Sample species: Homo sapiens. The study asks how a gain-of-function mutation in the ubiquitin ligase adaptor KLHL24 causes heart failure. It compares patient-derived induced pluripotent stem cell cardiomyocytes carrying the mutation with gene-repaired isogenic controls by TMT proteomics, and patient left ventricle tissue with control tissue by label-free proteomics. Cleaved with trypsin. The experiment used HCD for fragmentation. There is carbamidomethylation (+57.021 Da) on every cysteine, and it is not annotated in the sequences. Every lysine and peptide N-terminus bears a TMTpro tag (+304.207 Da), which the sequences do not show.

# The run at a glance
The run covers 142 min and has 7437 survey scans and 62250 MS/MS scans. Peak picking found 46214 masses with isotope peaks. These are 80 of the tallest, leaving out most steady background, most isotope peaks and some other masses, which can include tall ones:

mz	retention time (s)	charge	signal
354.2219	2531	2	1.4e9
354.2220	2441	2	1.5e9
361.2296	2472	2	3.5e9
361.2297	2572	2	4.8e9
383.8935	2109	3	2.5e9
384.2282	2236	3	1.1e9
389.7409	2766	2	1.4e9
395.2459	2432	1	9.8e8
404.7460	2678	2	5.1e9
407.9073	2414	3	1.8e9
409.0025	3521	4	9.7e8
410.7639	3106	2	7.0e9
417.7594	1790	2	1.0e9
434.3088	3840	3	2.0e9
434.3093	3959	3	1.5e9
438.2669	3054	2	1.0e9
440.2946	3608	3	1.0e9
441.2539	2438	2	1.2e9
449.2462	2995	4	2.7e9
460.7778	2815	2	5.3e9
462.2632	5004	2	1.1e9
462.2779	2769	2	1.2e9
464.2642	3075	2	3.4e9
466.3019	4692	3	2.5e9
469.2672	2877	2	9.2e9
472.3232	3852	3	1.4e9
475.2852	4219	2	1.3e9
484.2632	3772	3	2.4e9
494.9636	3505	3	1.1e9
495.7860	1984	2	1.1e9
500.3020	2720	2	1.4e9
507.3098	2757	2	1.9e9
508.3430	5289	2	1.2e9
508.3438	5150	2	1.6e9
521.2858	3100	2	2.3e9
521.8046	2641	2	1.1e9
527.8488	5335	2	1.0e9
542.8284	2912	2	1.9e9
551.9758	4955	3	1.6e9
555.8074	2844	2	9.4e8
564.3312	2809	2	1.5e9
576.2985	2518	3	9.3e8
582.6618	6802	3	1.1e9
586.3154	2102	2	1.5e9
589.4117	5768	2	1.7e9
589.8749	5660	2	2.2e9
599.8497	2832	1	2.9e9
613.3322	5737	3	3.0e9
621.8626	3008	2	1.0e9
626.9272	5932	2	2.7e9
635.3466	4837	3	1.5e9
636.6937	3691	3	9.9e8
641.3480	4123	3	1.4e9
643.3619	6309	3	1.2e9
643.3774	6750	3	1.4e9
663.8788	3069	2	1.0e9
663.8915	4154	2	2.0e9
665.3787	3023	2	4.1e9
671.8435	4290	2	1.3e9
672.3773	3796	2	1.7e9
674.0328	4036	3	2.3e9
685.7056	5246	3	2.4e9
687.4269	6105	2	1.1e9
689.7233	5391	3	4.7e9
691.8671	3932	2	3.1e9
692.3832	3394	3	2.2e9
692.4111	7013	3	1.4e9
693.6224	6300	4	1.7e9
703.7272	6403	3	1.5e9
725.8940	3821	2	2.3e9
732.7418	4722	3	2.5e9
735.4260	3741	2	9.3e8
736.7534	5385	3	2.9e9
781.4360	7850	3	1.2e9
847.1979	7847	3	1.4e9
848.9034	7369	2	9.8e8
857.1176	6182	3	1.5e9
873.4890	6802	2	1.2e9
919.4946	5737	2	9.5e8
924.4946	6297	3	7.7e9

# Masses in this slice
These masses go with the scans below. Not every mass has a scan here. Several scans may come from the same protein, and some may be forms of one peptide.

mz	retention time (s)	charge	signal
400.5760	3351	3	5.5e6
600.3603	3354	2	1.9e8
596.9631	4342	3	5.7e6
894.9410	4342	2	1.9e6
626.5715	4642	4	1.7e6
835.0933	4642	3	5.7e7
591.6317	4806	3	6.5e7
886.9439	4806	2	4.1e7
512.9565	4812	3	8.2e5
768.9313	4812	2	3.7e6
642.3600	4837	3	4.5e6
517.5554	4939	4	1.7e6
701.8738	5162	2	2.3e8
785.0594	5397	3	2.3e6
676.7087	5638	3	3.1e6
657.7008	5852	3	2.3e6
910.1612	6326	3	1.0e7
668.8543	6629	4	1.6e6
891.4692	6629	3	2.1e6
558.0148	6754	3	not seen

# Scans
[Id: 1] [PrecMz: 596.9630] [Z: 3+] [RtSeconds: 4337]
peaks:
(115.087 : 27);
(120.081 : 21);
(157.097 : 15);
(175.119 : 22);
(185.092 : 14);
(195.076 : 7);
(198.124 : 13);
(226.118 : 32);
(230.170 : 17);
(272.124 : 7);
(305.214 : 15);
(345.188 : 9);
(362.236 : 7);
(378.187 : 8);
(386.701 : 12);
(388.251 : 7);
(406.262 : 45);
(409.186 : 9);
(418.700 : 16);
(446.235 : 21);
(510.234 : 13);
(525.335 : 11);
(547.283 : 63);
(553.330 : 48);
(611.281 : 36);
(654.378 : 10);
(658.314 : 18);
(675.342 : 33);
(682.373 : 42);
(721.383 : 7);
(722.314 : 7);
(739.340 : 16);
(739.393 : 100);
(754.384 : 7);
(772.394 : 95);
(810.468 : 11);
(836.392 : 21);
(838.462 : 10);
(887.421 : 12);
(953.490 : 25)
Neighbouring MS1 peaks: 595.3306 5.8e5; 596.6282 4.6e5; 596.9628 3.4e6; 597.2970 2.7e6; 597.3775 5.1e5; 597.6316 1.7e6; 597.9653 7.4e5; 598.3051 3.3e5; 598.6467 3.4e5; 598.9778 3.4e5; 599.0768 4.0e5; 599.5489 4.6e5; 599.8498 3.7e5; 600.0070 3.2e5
Rank 1: TFEGVDPQTTSM(+15.99)R (0.99)
Source protein: Rab GDP dissociation inhibitor alpha (GDI1, P31150)
Fragment ions: 175.119 -> y1, 409.186 -> y3, 510.234 -> y4, 611.281 -> y5, 739.340 -> y6, 836.392 -> y7, 418.700 -> y7++, 406.262 -> b1, 553.330 -> b2, 682.373 -> b3, 739.393 -> b4, 838.462 -> b5, 953.490 -> b6, 345.188 -> y3-CH4SO, 446.235 -> y4-CH4SO, 547.283 -> y5-CH4SO, 675.342 -> y6-CH4SO, 722.314 -> y6-NH3, 772.394 -> y7-CH4SO, 386.701 -> y7-CH4SO++, 887.421 -> y8-CH4SO, 721.383 -> b4-H2O, 525.335 -> a2, 654.378 -> a3, 810.468 -> a5, 157.097 -> GV internal, 198.124 -> PQ-CO internal, 226.118 -> PQ internal, 272.124 -> GVD internal, 120.081 -> F immonium, 305.214 -> whole tag

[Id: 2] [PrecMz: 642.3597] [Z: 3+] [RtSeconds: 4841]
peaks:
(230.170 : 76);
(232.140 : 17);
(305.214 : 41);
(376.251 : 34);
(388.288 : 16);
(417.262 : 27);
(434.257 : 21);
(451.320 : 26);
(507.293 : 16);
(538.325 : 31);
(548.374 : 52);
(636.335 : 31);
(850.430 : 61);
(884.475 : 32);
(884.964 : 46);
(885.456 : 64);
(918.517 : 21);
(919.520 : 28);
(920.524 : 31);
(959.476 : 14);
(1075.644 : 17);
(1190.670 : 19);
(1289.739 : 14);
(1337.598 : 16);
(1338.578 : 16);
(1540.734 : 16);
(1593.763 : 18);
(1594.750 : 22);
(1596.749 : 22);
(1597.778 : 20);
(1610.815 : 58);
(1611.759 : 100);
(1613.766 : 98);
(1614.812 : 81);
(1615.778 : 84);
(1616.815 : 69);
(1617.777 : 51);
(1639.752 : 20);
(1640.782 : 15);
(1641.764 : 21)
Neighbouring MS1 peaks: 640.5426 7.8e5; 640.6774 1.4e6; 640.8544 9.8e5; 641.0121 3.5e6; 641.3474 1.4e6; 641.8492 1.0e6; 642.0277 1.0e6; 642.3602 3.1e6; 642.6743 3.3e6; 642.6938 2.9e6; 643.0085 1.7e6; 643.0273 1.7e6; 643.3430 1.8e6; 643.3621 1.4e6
Rank 1: AMEVDIEERPK (0.99)
Source protein: Nucleolar protein 16 (NOP16, Q9Y3C1)
Fragment ions: 451.320 -> y1, 548.374 -> y2, 417.262 -> y4++, 1075.644 -> y6, 538.325 -> y6++, 1190.670 -> y7, 1289.739 -> y8, 376.251 -> b1, 507.293 -> b2, 636.335 -> b3, 850.430 -> b5, 305.214 -> whole tag

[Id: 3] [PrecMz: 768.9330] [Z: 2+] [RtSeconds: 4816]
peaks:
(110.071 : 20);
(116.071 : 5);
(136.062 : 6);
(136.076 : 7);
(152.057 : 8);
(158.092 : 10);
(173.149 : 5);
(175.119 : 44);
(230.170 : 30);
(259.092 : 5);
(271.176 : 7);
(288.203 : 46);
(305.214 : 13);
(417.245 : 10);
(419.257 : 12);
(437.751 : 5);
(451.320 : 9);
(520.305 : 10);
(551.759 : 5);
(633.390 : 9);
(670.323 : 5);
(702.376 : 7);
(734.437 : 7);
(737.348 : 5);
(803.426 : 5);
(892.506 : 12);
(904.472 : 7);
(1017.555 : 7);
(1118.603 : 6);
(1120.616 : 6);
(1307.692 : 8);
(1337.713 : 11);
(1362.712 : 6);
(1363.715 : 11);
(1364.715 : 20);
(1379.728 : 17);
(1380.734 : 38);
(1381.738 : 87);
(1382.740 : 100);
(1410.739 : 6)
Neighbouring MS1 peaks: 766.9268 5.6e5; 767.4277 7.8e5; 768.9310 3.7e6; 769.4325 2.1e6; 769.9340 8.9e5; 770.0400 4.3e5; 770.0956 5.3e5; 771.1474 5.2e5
Rank 1: NTLTTGVEEIR (0.99)
Source protein: Intermembrane lipid transfer protein VPS13C (VPS13C, Q709C8)
Fragment ions: 175.119 -> y1, 288.203 -> y2, 417.245 -> y3, 702.376 -> y6, 803.426 -> y7, 904.472 -> y8, 1017.555 -> y9, 1118.603 -> y10, 419.257 -> b1, 520.305 -> b2, 633.390 -> b3, 734.437 -> b4, 892.506 -> b6, 1120.616 -> b8, 158.092 -> y1-NH3, 271.176 -> y2-NH3, 305.214 -> whole tag

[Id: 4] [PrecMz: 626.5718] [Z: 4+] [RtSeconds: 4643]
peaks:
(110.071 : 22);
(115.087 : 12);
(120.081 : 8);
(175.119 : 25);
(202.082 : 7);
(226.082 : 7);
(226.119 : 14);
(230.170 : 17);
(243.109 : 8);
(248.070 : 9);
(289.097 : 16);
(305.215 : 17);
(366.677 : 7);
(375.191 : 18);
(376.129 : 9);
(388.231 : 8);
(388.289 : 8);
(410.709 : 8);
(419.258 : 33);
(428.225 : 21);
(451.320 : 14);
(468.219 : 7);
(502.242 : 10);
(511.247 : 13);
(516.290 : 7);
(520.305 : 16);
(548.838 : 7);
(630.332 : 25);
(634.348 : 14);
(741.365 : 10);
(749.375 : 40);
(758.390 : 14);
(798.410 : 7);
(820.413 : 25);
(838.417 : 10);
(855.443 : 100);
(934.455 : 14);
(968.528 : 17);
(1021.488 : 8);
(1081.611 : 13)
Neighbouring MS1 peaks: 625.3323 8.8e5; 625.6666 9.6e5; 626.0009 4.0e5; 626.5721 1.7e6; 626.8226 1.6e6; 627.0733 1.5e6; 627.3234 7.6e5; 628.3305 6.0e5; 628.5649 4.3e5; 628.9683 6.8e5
Rank 1: NTNDANSCQIIIPQNQVNR (0.99)
Source protein: Rab GDP dissociation inhibitor alpha (GDI1, P31150) (or a close relative)
Fragment ions: 175.119 -> y1, 388.231 -> y3, 516.290 -> y4, 630.332 -> y5, 758.390 -> y6, 855.443 -> y7, 428.225 -> y7++, 968.528 -> y8, 1081.611 -> y9, 419.258 -> b1, 520.305 -> b2, 634.348 -> b3, 749.375 -> b4, 820.413 -> b5, 934.455 -> b6, 1021.488 -> b7, 741.365 -> y6-NH3, 838.417 -> y7-NH3, 202.082 -> NS internal, 226.119 -> PQ internal, 243.109 -> QN internal, 248.070 -> SC internal, 289.097 -> CQ internal, 376.129 -> SCQ internal, 468.219 -> PQNQ internal, 305.215 -> whole tag

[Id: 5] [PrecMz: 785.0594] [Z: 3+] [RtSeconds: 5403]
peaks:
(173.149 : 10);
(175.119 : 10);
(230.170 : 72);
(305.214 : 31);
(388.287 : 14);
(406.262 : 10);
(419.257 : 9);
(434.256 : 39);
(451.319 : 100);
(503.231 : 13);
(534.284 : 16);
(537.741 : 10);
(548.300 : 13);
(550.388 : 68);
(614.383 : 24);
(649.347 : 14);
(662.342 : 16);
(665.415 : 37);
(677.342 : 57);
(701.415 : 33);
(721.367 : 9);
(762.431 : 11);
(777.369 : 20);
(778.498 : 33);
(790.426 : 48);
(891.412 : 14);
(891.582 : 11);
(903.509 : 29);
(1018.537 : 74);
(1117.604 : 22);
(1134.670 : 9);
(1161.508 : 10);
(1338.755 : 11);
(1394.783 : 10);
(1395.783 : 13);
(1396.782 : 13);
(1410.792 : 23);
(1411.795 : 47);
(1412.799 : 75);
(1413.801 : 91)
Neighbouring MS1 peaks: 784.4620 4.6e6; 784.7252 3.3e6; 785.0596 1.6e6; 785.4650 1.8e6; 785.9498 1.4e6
Rank 1: NDQDNNSSMIDISYK selected as M+1 (0.99)
Source protein: Intermembrane lipid transfer protein VPS13C (VPS13C, Q709C8)
Fragment ions: 451.319 -> y1, 614.383 -> y2, 701.415 -> y3, 419.257 -> b1, 534.284 -> b2, 662.342 -> b3, 777.369 -> b4, 891.412 -> b5, 1161.508 -> b8-H2O, 305.214 -> whole tag

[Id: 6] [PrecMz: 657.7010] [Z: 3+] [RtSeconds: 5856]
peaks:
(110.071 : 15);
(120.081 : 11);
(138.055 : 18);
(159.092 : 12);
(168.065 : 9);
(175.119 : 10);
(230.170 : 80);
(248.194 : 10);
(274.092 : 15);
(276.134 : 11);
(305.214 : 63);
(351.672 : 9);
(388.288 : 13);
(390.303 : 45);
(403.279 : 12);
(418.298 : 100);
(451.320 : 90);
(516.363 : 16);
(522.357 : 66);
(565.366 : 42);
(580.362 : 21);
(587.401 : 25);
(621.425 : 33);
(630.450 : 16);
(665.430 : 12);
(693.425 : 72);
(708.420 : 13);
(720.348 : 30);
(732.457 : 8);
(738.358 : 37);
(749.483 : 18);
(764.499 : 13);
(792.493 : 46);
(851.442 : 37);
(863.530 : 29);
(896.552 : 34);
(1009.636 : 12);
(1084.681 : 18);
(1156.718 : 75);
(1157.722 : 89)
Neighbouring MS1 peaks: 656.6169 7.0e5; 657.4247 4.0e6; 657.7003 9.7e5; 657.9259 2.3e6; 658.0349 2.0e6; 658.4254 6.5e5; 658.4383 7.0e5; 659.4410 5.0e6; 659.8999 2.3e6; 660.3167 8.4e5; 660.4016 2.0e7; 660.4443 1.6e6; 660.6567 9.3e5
Rank 1: GDSSSLVAELQEK (0.90)
Source protein: RB1-inducible coiled-coil protein 1 (RB1CC1, Q8TDY2)
Fragment ions: 451.320 -> y1, 580.362 -> y2, 708.420 -> y3, 738.358 -> b5, 851.442 -> b6, 720.348 -> b5-H2O, 305.214 -> whole tag

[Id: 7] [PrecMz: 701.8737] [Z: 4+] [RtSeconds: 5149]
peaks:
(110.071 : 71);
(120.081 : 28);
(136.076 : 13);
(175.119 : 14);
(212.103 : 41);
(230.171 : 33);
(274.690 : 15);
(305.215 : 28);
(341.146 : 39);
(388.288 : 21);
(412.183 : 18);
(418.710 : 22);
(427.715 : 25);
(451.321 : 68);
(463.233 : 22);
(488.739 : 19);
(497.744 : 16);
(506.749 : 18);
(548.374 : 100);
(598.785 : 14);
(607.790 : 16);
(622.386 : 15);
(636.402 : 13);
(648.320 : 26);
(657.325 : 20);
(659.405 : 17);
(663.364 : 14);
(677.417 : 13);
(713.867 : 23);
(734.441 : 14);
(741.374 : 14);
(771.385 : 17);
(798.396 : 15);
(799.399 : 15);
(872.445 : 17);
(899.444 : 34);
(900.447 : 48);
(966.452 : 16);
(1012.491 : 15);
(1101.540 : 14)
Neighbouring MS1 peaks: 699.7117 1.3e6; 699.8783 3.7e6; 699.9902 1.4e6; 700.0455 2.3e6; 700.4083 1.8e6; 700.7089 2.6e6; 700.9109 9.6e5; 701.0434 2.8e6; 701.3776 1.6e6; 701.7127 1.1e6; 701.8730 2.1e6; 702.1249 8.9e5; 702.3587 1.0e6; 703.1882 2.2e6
Rank 1: NPNASHSDSVLVQIDATEGNK (0.90)
Source protein: Intermembrane lipid transfer protein VPS13C (VPS13C, Q709C8)
Fragment ions: 451.321 -> y1, 622.386 -> y3, 607.790 -> b9++, 657.325 -> b10++, 713.867 -> b11++, 598.785 -> b9-H2O++, 648.320 -> b10-H2O++, 110.071 -> H immonium, 305.215 -> whole tag
Further peaks fit a co-eluting peptide: SDSFGTPNEAIEPK, 3+, precursor 700.71. Ions: 548.374 -> y2, 677.417 -> y3, 741.374 -> b4, 798.396 -> b5, 899.444 -> b6

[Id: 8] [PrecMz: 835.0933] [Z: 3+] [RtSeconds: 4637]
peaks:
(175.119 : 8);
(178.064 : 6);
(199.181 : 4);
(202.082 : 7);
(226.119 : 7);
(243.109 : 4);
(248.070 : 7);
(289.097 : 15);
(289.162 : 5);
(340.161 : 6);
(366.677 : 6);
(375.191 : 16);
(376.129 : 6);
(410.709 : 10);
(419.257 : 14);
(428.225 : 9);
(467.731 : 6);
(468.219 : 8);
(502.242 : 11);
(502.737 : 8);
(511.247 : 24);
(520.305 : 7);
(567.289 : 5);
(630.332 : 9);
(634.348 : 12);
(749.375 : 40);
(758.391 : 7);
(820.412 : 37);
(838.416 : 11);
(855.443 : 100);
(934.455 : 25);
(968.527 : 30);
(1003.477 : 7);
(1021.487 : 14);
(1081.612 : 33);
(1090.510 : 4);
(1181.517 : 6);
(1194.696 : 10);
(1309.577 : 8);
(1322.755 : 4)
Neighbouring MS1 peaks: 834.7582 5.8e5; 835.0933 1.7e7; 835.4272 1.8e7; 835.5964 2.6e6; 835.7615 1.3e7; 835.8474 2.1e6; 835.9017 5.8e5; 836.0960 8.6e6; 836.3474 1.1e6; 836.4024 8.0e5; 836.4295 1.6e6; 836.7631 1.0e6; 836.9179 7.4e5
The same neutral mass as scan 4, at another charge and at about the same time. The peaks in common include that scan's b7, y1, y5, y6, y7, y7++, y8 and y9.
Rank 1: NTNDANSCQIIIPQNQVNR (0.99)
Source protein: Rab GDP dissociation inhibitor alpha (GDI1, P31150) (or a close relative)
Fragment ions: 175.119 -> y1, 289.162 -> y2, 630.332 -> y5, 758.391 -> y6, 855.443 -> y7, 428.225 -> y7++, 968.527 -> y8, 1081.612 -> y9, 1194.696 -> y10, 1322.755 -> y11, 419.257 -> b1, 520.305 -> b2, 634.348 -> b3, 749.375 -> b4, 820.412 -> b5, 934.455 -> b6, 1021.487 -> b7, 1181.517 -> b8, 1309.577 -> b9, 838.416 -> y7-NH3, 1003.477 -> b7-H2O, 202.082 -> NS internal, 226.119 -> PQ internal, 243.109 -> QN internal, 248.070 -> SC internal, 289.097 -> CQ internal, 340.161 -> PQN internal, 376.129 -> SCQ internal, 468.219 -> PQNQ internal, 567.289 -> PQNQV internal

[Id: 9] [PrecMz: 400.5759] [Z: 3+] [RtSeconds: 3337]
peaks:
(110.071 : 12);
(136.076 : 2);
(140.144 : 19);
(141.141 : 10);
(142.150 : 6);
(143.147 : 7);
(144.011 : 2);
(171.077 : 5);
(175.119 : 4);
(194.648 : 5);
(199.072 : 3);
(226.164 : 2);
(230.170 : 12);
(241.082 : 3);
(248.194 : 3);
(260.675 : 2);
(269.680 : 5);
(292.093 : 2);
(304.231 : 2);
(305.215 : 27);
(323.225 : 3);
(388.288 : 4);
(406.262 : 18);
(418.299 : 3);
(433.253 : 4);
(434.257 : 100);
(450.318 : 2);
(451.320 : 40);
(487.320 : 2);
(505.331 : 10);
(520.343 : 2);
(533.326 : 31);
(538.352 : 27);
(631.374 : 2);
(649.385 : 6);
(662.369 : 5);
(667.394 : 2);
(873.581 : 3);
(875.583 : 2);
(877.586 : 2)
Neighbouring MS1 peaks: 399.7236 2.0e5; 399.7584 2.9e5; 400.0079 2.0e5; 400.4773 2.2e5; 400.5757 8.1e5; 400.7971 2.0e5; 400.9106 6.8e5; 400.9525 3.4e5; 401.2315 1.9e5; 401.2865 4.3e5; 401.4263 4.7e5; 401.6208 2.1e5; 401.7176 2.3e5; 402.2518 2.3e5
Rank 1: EVELHLR (0.75)
Source protein: Laminin subunit alpha-3 (LAMA3, Q16787), if the peptide is right
Fragment ions: 175.119 -> y1, 269.680 -> y4++, 667.394 -> y5, 434.257 -> b1, 533.326 -> b2, 662.369 -> b3, 649.385 -> y5-H2O, 406.262 -> a1, 505.331 -> a2, 110.071 -> H immonium, 305.215 -> whole tag

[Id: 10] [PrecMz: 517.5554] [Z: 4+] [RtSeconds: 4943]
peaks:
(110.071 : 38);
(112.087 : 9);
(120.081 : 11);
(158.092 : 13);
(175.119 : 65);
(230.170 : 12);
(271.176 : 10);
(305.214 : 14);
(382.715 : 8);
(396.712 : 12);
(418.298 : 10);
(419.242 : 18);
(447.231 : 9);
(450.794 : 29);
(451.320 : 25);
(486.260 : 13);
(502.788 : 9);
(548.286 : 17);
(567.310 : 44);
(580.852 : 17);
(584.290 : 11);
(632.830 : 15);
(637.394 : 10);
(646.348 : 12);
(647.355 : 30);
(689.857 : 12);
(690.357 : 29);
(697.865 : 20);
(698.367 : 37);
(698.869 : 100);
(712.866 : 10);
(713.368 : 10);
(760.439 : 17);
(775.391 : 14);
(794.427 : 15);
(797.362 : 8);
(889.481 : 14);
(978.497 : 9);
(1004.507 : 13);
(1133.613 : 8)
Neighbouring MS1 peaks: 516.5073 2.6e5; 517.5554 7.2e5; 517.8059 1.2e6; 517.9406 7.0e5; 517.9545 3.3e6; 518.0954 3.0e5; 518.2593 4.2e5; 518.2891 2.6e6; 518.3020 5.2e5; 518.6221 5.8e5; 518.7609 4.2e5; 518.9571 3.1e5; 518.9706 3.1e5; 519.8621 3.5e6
Rank 1: YKPYLPLHTNGR (0.99)
Source protein: Intermembrane lipid transfer protein VPS13C (VPS13C, Q709C8)
Fragment ions: 175.119 -> y1, 447.231 -> y4, 584.290 -> y5, 794.427 -> y7, 450.794 -> b2++, 580.852 -> b4++, 637.394 -> b5++, 158.092 -> y1-NH3, 110.071 -> H immonium, 112.087 -> R-NH3 immonium, 305.214 -> whole tag
Further peaks fit a co-eluting peptide: SRDEIVEMIR, 3+, precursor 517.95. Ions: 419.242 -> y3, 548.286 -> y4, 647.355 -> y5, 760.439 -> y6, 889.481 -> y7, 1004.507 -> y8, 1133.613 -> b7

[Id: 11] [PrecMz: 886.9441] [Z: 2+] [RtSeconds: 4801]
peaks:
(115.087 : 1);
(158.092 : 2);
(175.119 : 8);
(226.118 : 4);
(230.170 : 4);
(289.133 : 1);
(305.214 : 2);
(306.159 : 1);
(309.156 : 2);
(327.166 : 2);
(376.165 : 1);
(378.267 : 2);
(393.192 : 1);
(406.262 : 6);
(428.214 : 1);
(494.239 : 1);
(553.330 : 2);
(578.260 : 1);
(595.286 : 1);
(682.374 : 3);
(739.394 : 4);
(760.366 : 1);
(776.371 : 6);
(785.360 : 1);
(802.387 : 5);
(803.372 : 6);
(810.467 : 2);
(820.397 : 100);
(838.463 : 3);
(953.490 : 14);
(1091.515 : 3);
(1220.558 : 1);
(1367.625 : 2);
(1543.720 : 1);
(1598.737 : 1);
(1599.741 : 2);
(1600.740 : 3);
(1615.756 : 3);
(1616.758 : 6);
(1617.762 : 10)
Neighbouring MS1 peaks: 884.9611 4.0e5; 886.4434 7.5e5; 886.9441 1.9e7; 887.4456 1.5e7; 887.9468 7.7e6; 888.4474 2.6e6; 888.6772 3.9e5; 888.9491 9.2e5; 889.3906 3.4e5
Against scan 1, this peptide measures about 15.99 Da lighter. Shared peaks include that scan's b1, b2, b3, b4, b5, b6 and y1. Moved by the same mass: scan 1's y3 to 393.192, y4 to 494.239, y5 to 595.286, y7 to 820.397.
Rank 1: TFEGVDPQTTSMR (0.99)
Source protein: Rab GDP dissociation inhibitor alpha (GDI1, P31150)
Fragment ions: 175.119 -> y1, 306.159 -> y2, 393.192 -> y3, 494.239 -> y4, 595.286 -> y5, 820.397 -> y7, 1091.515 -> y10, 1220.558 -> y11, 1367.625 -> y12, 406.262 -> b1, 553.330 -> b2, 682.374 -> b3, 739.394 -> b4, 838.463 -> b5, 953.490 -> b6, 158.092 -> y1-NH3, 289.133 -> y2-NH3, 376.165 -> y3-NH3, 578.260 -> y5-NH3, 802.387 -> y7-H2O, 803.372 -> y7-NH3, 378.267 -> a1, 810.467 -> a5, 226.118 -> PQ internal, 309.156 -> PQT-H2O internal, 327.166 -> PQT internal, 428.214 -> PQTT internal, 305.214 -> whole tag

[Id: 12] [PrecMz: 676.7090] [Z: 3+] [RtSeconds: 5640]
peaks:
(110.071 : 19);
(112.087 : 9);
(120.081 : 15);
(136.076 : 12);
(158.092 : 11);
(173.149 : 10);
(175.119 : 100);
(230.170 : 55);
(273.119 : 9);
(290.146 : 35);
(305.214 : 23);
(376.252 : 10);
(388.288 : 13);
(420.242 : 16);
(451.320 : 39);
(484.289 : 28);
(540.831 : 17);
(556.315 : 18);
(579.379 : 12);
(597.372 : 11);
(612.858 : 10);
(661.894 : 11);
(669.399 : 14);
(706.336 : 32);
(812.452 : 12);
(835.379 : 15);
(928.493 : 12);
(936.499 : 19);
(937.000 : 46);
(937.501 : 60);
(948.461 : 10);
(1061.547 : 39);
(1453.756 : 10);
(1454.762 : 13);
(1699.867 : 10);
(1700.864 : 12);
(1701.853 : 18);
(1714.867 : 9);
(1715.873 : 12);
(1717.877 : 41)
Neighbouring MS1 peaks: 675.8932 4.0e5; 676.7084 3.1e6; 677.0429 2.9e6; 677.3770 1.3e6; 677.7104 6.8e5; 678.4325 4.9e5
Rank 1: DKDLIESLSEDR (0.99)
Source protein: RB1-inducible coiled-coil protein 1 (RB1CC1, Q8TDY2)
Fragment ions: 175.119 -> y1, 290.146 -> y2, 706.336 -> y6, 835.379 -> y7, 948.461 -> y8, 1061.547 -> y9, 420.242 -> b1, 484.289 -> b3++, 540.831 -> b4++, 597.372 -> b5++, 661.894 -> b6++, 158.092 -> y1-NH3, 273.119 -> y2-NH3, 112.087 -> R-NH3 immonium, 305.214 -> whole tag

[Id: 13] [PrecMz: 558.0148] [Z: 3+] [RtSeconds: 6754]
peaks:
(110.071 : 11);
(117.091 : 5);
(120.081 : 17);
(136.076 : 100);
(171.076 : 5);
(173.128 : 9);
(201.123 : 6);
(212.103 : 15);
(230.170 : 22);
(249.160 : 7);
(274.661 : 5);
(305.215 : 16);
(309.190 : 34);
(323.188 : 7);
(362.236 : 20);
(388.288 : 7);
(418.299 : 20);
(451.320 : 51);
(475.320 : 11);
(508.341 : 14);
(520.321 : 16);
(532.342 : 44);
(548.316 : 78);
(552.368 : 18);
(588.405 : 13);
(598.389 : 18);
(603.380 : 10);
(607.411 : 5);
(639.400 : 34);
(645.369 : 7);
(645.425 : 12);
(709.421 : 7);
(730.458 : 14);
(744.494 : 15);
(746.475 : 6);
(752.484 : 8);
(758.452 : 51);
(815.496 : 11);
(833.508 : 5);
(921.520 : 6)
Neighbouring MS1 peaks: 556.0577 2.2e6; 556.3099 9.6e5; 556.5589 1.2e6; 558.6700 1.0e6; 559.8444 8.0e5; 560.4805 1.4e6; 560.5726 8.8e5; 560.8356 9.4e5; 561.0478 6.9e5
Rank 1: LNITSLQFK (0.99)
Source protein: DNA-directed RNA polymerase I subunit RPA43 (POLR1F, Q3B726)
Fragment ions: 451.320 -> y1, 598.389 -> y2, 418.299 -> b1, 532.342 -> b2, 645.425 -> b3, 746.475 -> b4, 833.508 -> b5, 709.421 -> y3-NH3, 815.496 -> b5-H2O, 120.081 -> F immonium, 305.215 -> whole tag

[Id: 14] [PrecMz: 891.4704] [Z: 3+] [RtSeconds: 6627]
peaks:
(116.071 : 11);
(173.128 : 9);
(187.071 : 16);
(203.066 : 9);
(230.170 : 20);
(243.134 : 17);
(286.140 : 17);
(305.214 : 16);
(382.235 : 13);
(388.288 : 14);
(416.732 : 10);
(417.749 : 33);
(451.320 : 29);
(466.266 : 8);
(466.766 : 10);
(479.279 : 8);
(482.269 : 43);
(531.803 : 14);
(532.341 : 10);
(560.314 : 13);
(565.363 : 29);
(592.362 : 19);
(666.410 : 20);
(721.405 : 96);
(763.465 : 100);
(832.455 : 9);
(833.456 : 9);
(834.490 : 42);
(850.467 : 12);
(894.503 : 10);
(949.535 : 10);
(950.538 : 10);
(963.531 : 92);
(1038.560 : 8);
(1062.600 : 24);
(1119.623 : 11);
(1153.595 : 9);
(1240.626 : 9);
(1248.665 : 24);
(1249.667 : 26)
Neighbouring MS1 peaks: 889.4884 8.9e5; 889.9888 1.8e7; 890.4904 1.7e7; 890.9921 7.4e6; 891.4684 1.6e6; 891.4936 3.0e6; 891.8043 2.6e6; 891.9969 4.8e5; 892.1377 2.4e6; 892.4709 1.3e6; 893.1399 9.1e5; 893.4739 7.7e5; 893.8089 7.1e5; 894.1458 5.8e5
Rank 1: SSLELEVGEIASDGSMPTNK (0.99)
Source protein: Intermembrane lipid transfer protein VPS13C (VPS13C, Q709C8)
Fragment ions: 451.320 -> y1, 565.363 -> y2, 666.410 -> y3, 763.465 -> y4, 382.235 -> y4++, 894.503 -> y5, 1038.560 -> y7, 1240.626 -> y9, 479.279 -> b2, 592.362 -> b3, 721.405 -> b4, 834.490 -> b5, 963.531 -> b6, 1062.600 -> b7, 1119.623 -> b8, 1248.665 -> b9, 482.269 -> y6-H2O++, 187.071 -> GE internal, 203.066 -> SD internal, 243.134 -> LE internal, 286.140 -> EVG internal, 305.214 -> whole tag, 1249.667 -> b9 M+1

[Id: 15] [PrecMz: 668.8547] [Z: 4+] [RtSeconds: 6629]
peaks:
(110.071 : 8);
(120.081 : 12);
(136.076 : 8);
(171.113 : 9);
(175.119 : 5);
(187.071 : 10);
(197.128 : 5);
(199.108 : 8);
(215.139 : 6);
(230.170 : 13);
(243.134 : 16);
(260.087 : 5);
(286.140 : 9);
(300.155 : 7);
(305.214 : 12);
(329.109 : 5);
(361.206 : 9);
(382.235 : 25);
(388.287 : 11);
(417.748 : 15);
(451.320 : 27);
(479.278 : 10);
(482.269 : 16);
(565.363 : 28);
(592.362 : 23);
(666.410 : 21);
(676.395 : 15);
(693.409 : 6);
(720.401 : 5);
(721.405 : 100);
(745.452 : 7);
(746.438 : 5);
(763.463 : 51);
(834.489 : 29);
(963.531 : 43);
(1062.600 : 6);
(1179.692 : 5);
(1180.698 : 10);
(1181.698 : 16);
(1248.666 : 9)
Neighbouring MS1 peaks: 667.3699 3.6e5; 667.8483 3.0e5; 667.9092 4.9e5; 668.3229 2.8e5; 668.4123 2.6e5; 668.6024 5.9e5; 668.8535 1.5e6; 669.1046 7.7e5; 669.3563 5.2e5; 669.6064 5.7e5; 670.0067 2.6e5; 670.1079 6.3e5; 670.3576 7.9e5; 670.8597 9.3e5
The same neutral mass as scan 14, at another charge and at about the same time. Shared peaks include that scan's b6, b7, b9, y1, y2, y3, y4 and y4++.
Rank 1: SSLELEVGEIASDGSMPTNK (0.99)
Source protein: Intermembrane lipid transfer protein VPS13C (VPS13C, Q709C8)
Fragment ions: 451.320 -> y1, 565.363 -> y2, 666.410 -> y3, 763.463 -> y4, 382.235 -> y4++, 479.278 -> b2, 592.362 -> b3, 721.405 -> b4, 834.489 -> b5, 963.531 -> b6, 1062.600 -> b7, 1248.666 -> b9, 745.452 -> y4-H2O, 746.438 -> y4-NH3, 482.269 -> y6-H2O++, 693.409 -> a4, 171.113 -> PT-CO internal, 187.071 -> GE internal, 199.108 -> PT internal, 215.139 -> LE-CO internal, 243.134 -> LE internal, 260.087 -> SDG internal, 286.140 -> EVG internal, 300.155 -> GEI internal, 305.214 -> whole tag

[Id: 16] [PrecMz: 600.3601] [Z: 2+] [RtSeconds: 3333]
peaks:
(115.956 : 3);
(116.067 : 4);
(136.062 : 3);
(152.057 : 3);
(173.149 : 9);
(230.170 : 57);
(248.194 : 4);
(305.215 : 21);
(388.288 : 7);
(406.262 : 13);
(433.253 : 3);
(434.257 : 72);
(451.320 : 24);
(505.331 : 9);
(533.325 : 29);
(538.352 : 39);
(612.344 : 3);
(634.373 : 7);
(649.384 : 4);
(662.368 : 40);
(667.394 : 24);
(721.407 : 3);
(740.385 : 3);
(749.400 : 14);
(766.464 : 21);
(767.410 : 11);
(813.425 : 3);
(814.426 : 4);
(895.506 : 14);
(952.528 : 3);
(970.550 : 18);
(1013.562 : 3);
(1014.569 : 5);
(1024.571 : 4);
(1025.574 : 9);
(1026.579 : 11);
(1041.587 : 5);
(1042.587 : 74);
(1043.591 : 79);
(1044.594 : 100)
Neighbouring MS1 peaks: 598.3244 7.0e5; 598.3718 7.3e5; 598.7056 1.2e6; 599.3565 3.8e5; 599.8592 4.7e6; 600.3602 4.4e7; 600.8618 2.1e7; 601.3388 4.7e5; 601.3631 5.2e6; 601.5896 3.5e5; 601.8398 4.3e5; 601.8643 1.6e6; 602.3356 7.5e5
Rank 1: EVELHLR (0.65)
Source protein: Laminin subunit alpha-3 (LAMA3, Q16787), if the peptide is right
Fragment ions: 538.352 -> y4, 667.394 -> y5, 766.464 -> y6, 434.257 -> b1, 533.325 -> b2, 662.368 -> b3, 649.384 -> y5-H2O, 406.262 -> a1, 505.331 -> a2, 634.373 -> a3, 305.215 -> whole tag

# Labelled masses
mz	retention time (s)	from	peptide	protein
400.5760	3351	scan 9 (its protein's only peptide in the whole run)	EVELHLR (uncertain)	LAMA3, if the peptide is right (rests on one peptide)
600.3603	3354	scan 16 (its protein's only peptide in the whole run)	EVELHLR (uncertain)	LAMA3, if the peptide is right (rests on one peptide)
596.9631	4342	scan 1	TFEGVDPQTTSM(+15.99)R	GDI1
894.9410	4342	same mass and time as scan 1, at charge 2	TFEGVDPQTTSM(+15.99)R	GDI1
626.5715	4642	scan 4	NTNDANSCQIIIPQNQVNR	GDI1 (or a close relative)
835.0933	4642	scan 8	NTNDANSCQIIIPQNQVNR	GDI1 (or a close relative)
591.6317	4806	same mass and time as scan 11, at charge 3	TFEGVDPQTTSMR	GDI1
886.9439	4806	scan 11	TFEGVDPQTTSMR	GDI1
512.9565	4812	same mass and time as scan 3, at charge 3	NTLTTGVEEIR	VPS13C
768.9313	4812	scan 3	NTLTTGVEEIR	VPS13C
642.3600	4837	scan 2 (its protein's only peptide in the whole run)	AMEVDIEERPK	NOP16 (rests on one peptide)
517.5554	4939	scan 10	YKPYLPLHTNGR	VPS13C
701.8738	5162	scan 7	NPNASHSDSVLVQIDATEGNK	VPS13C
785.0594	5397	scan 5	NDQDNNSSMIDISYK selected as M+1	VPS13C
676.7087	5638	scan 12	DKDLIESLSEDR	RB1CC1
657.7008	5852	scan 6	GDSSSLVAELQEK	RB1CC1
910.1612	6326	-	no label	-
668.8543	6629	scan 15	SSLELEVGEIASDGSMPTNK	VPS13C
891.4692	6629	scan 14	SSLELEVGEIASDGSMPTNK	VPS13C
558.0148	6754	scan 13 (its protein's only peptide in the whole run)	LNITSLQFK	POLR1F (rests on one peptide)

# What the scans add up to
- Scans 1, 4, 8 and 11: 2 peptides of Rab GDP dissociation inhibitor alpha (GDI1, P31150). These scans cover residues 157-169 and 310-328 of its 447 residues. 1 of the peptides could also come from a close relative.
- Scans 3, 5, 7, 10, 14 and 15: 5 peptides of Intermembrane lipid transfer protein VPS13C (VPS13C, Q709C8). These scans cover residues 360-371, 1408-1418, 2019-2033, 2517-2537 and 2878-2897 of its 3753 residues.
- Scans 6 and 12: 2 peptides of RB1-inducible coiled-coil protein 1 (RB1CC1, Q8TDY2). These scans cover residues 1282-1294 and 1364-1375 of its 1594 residues.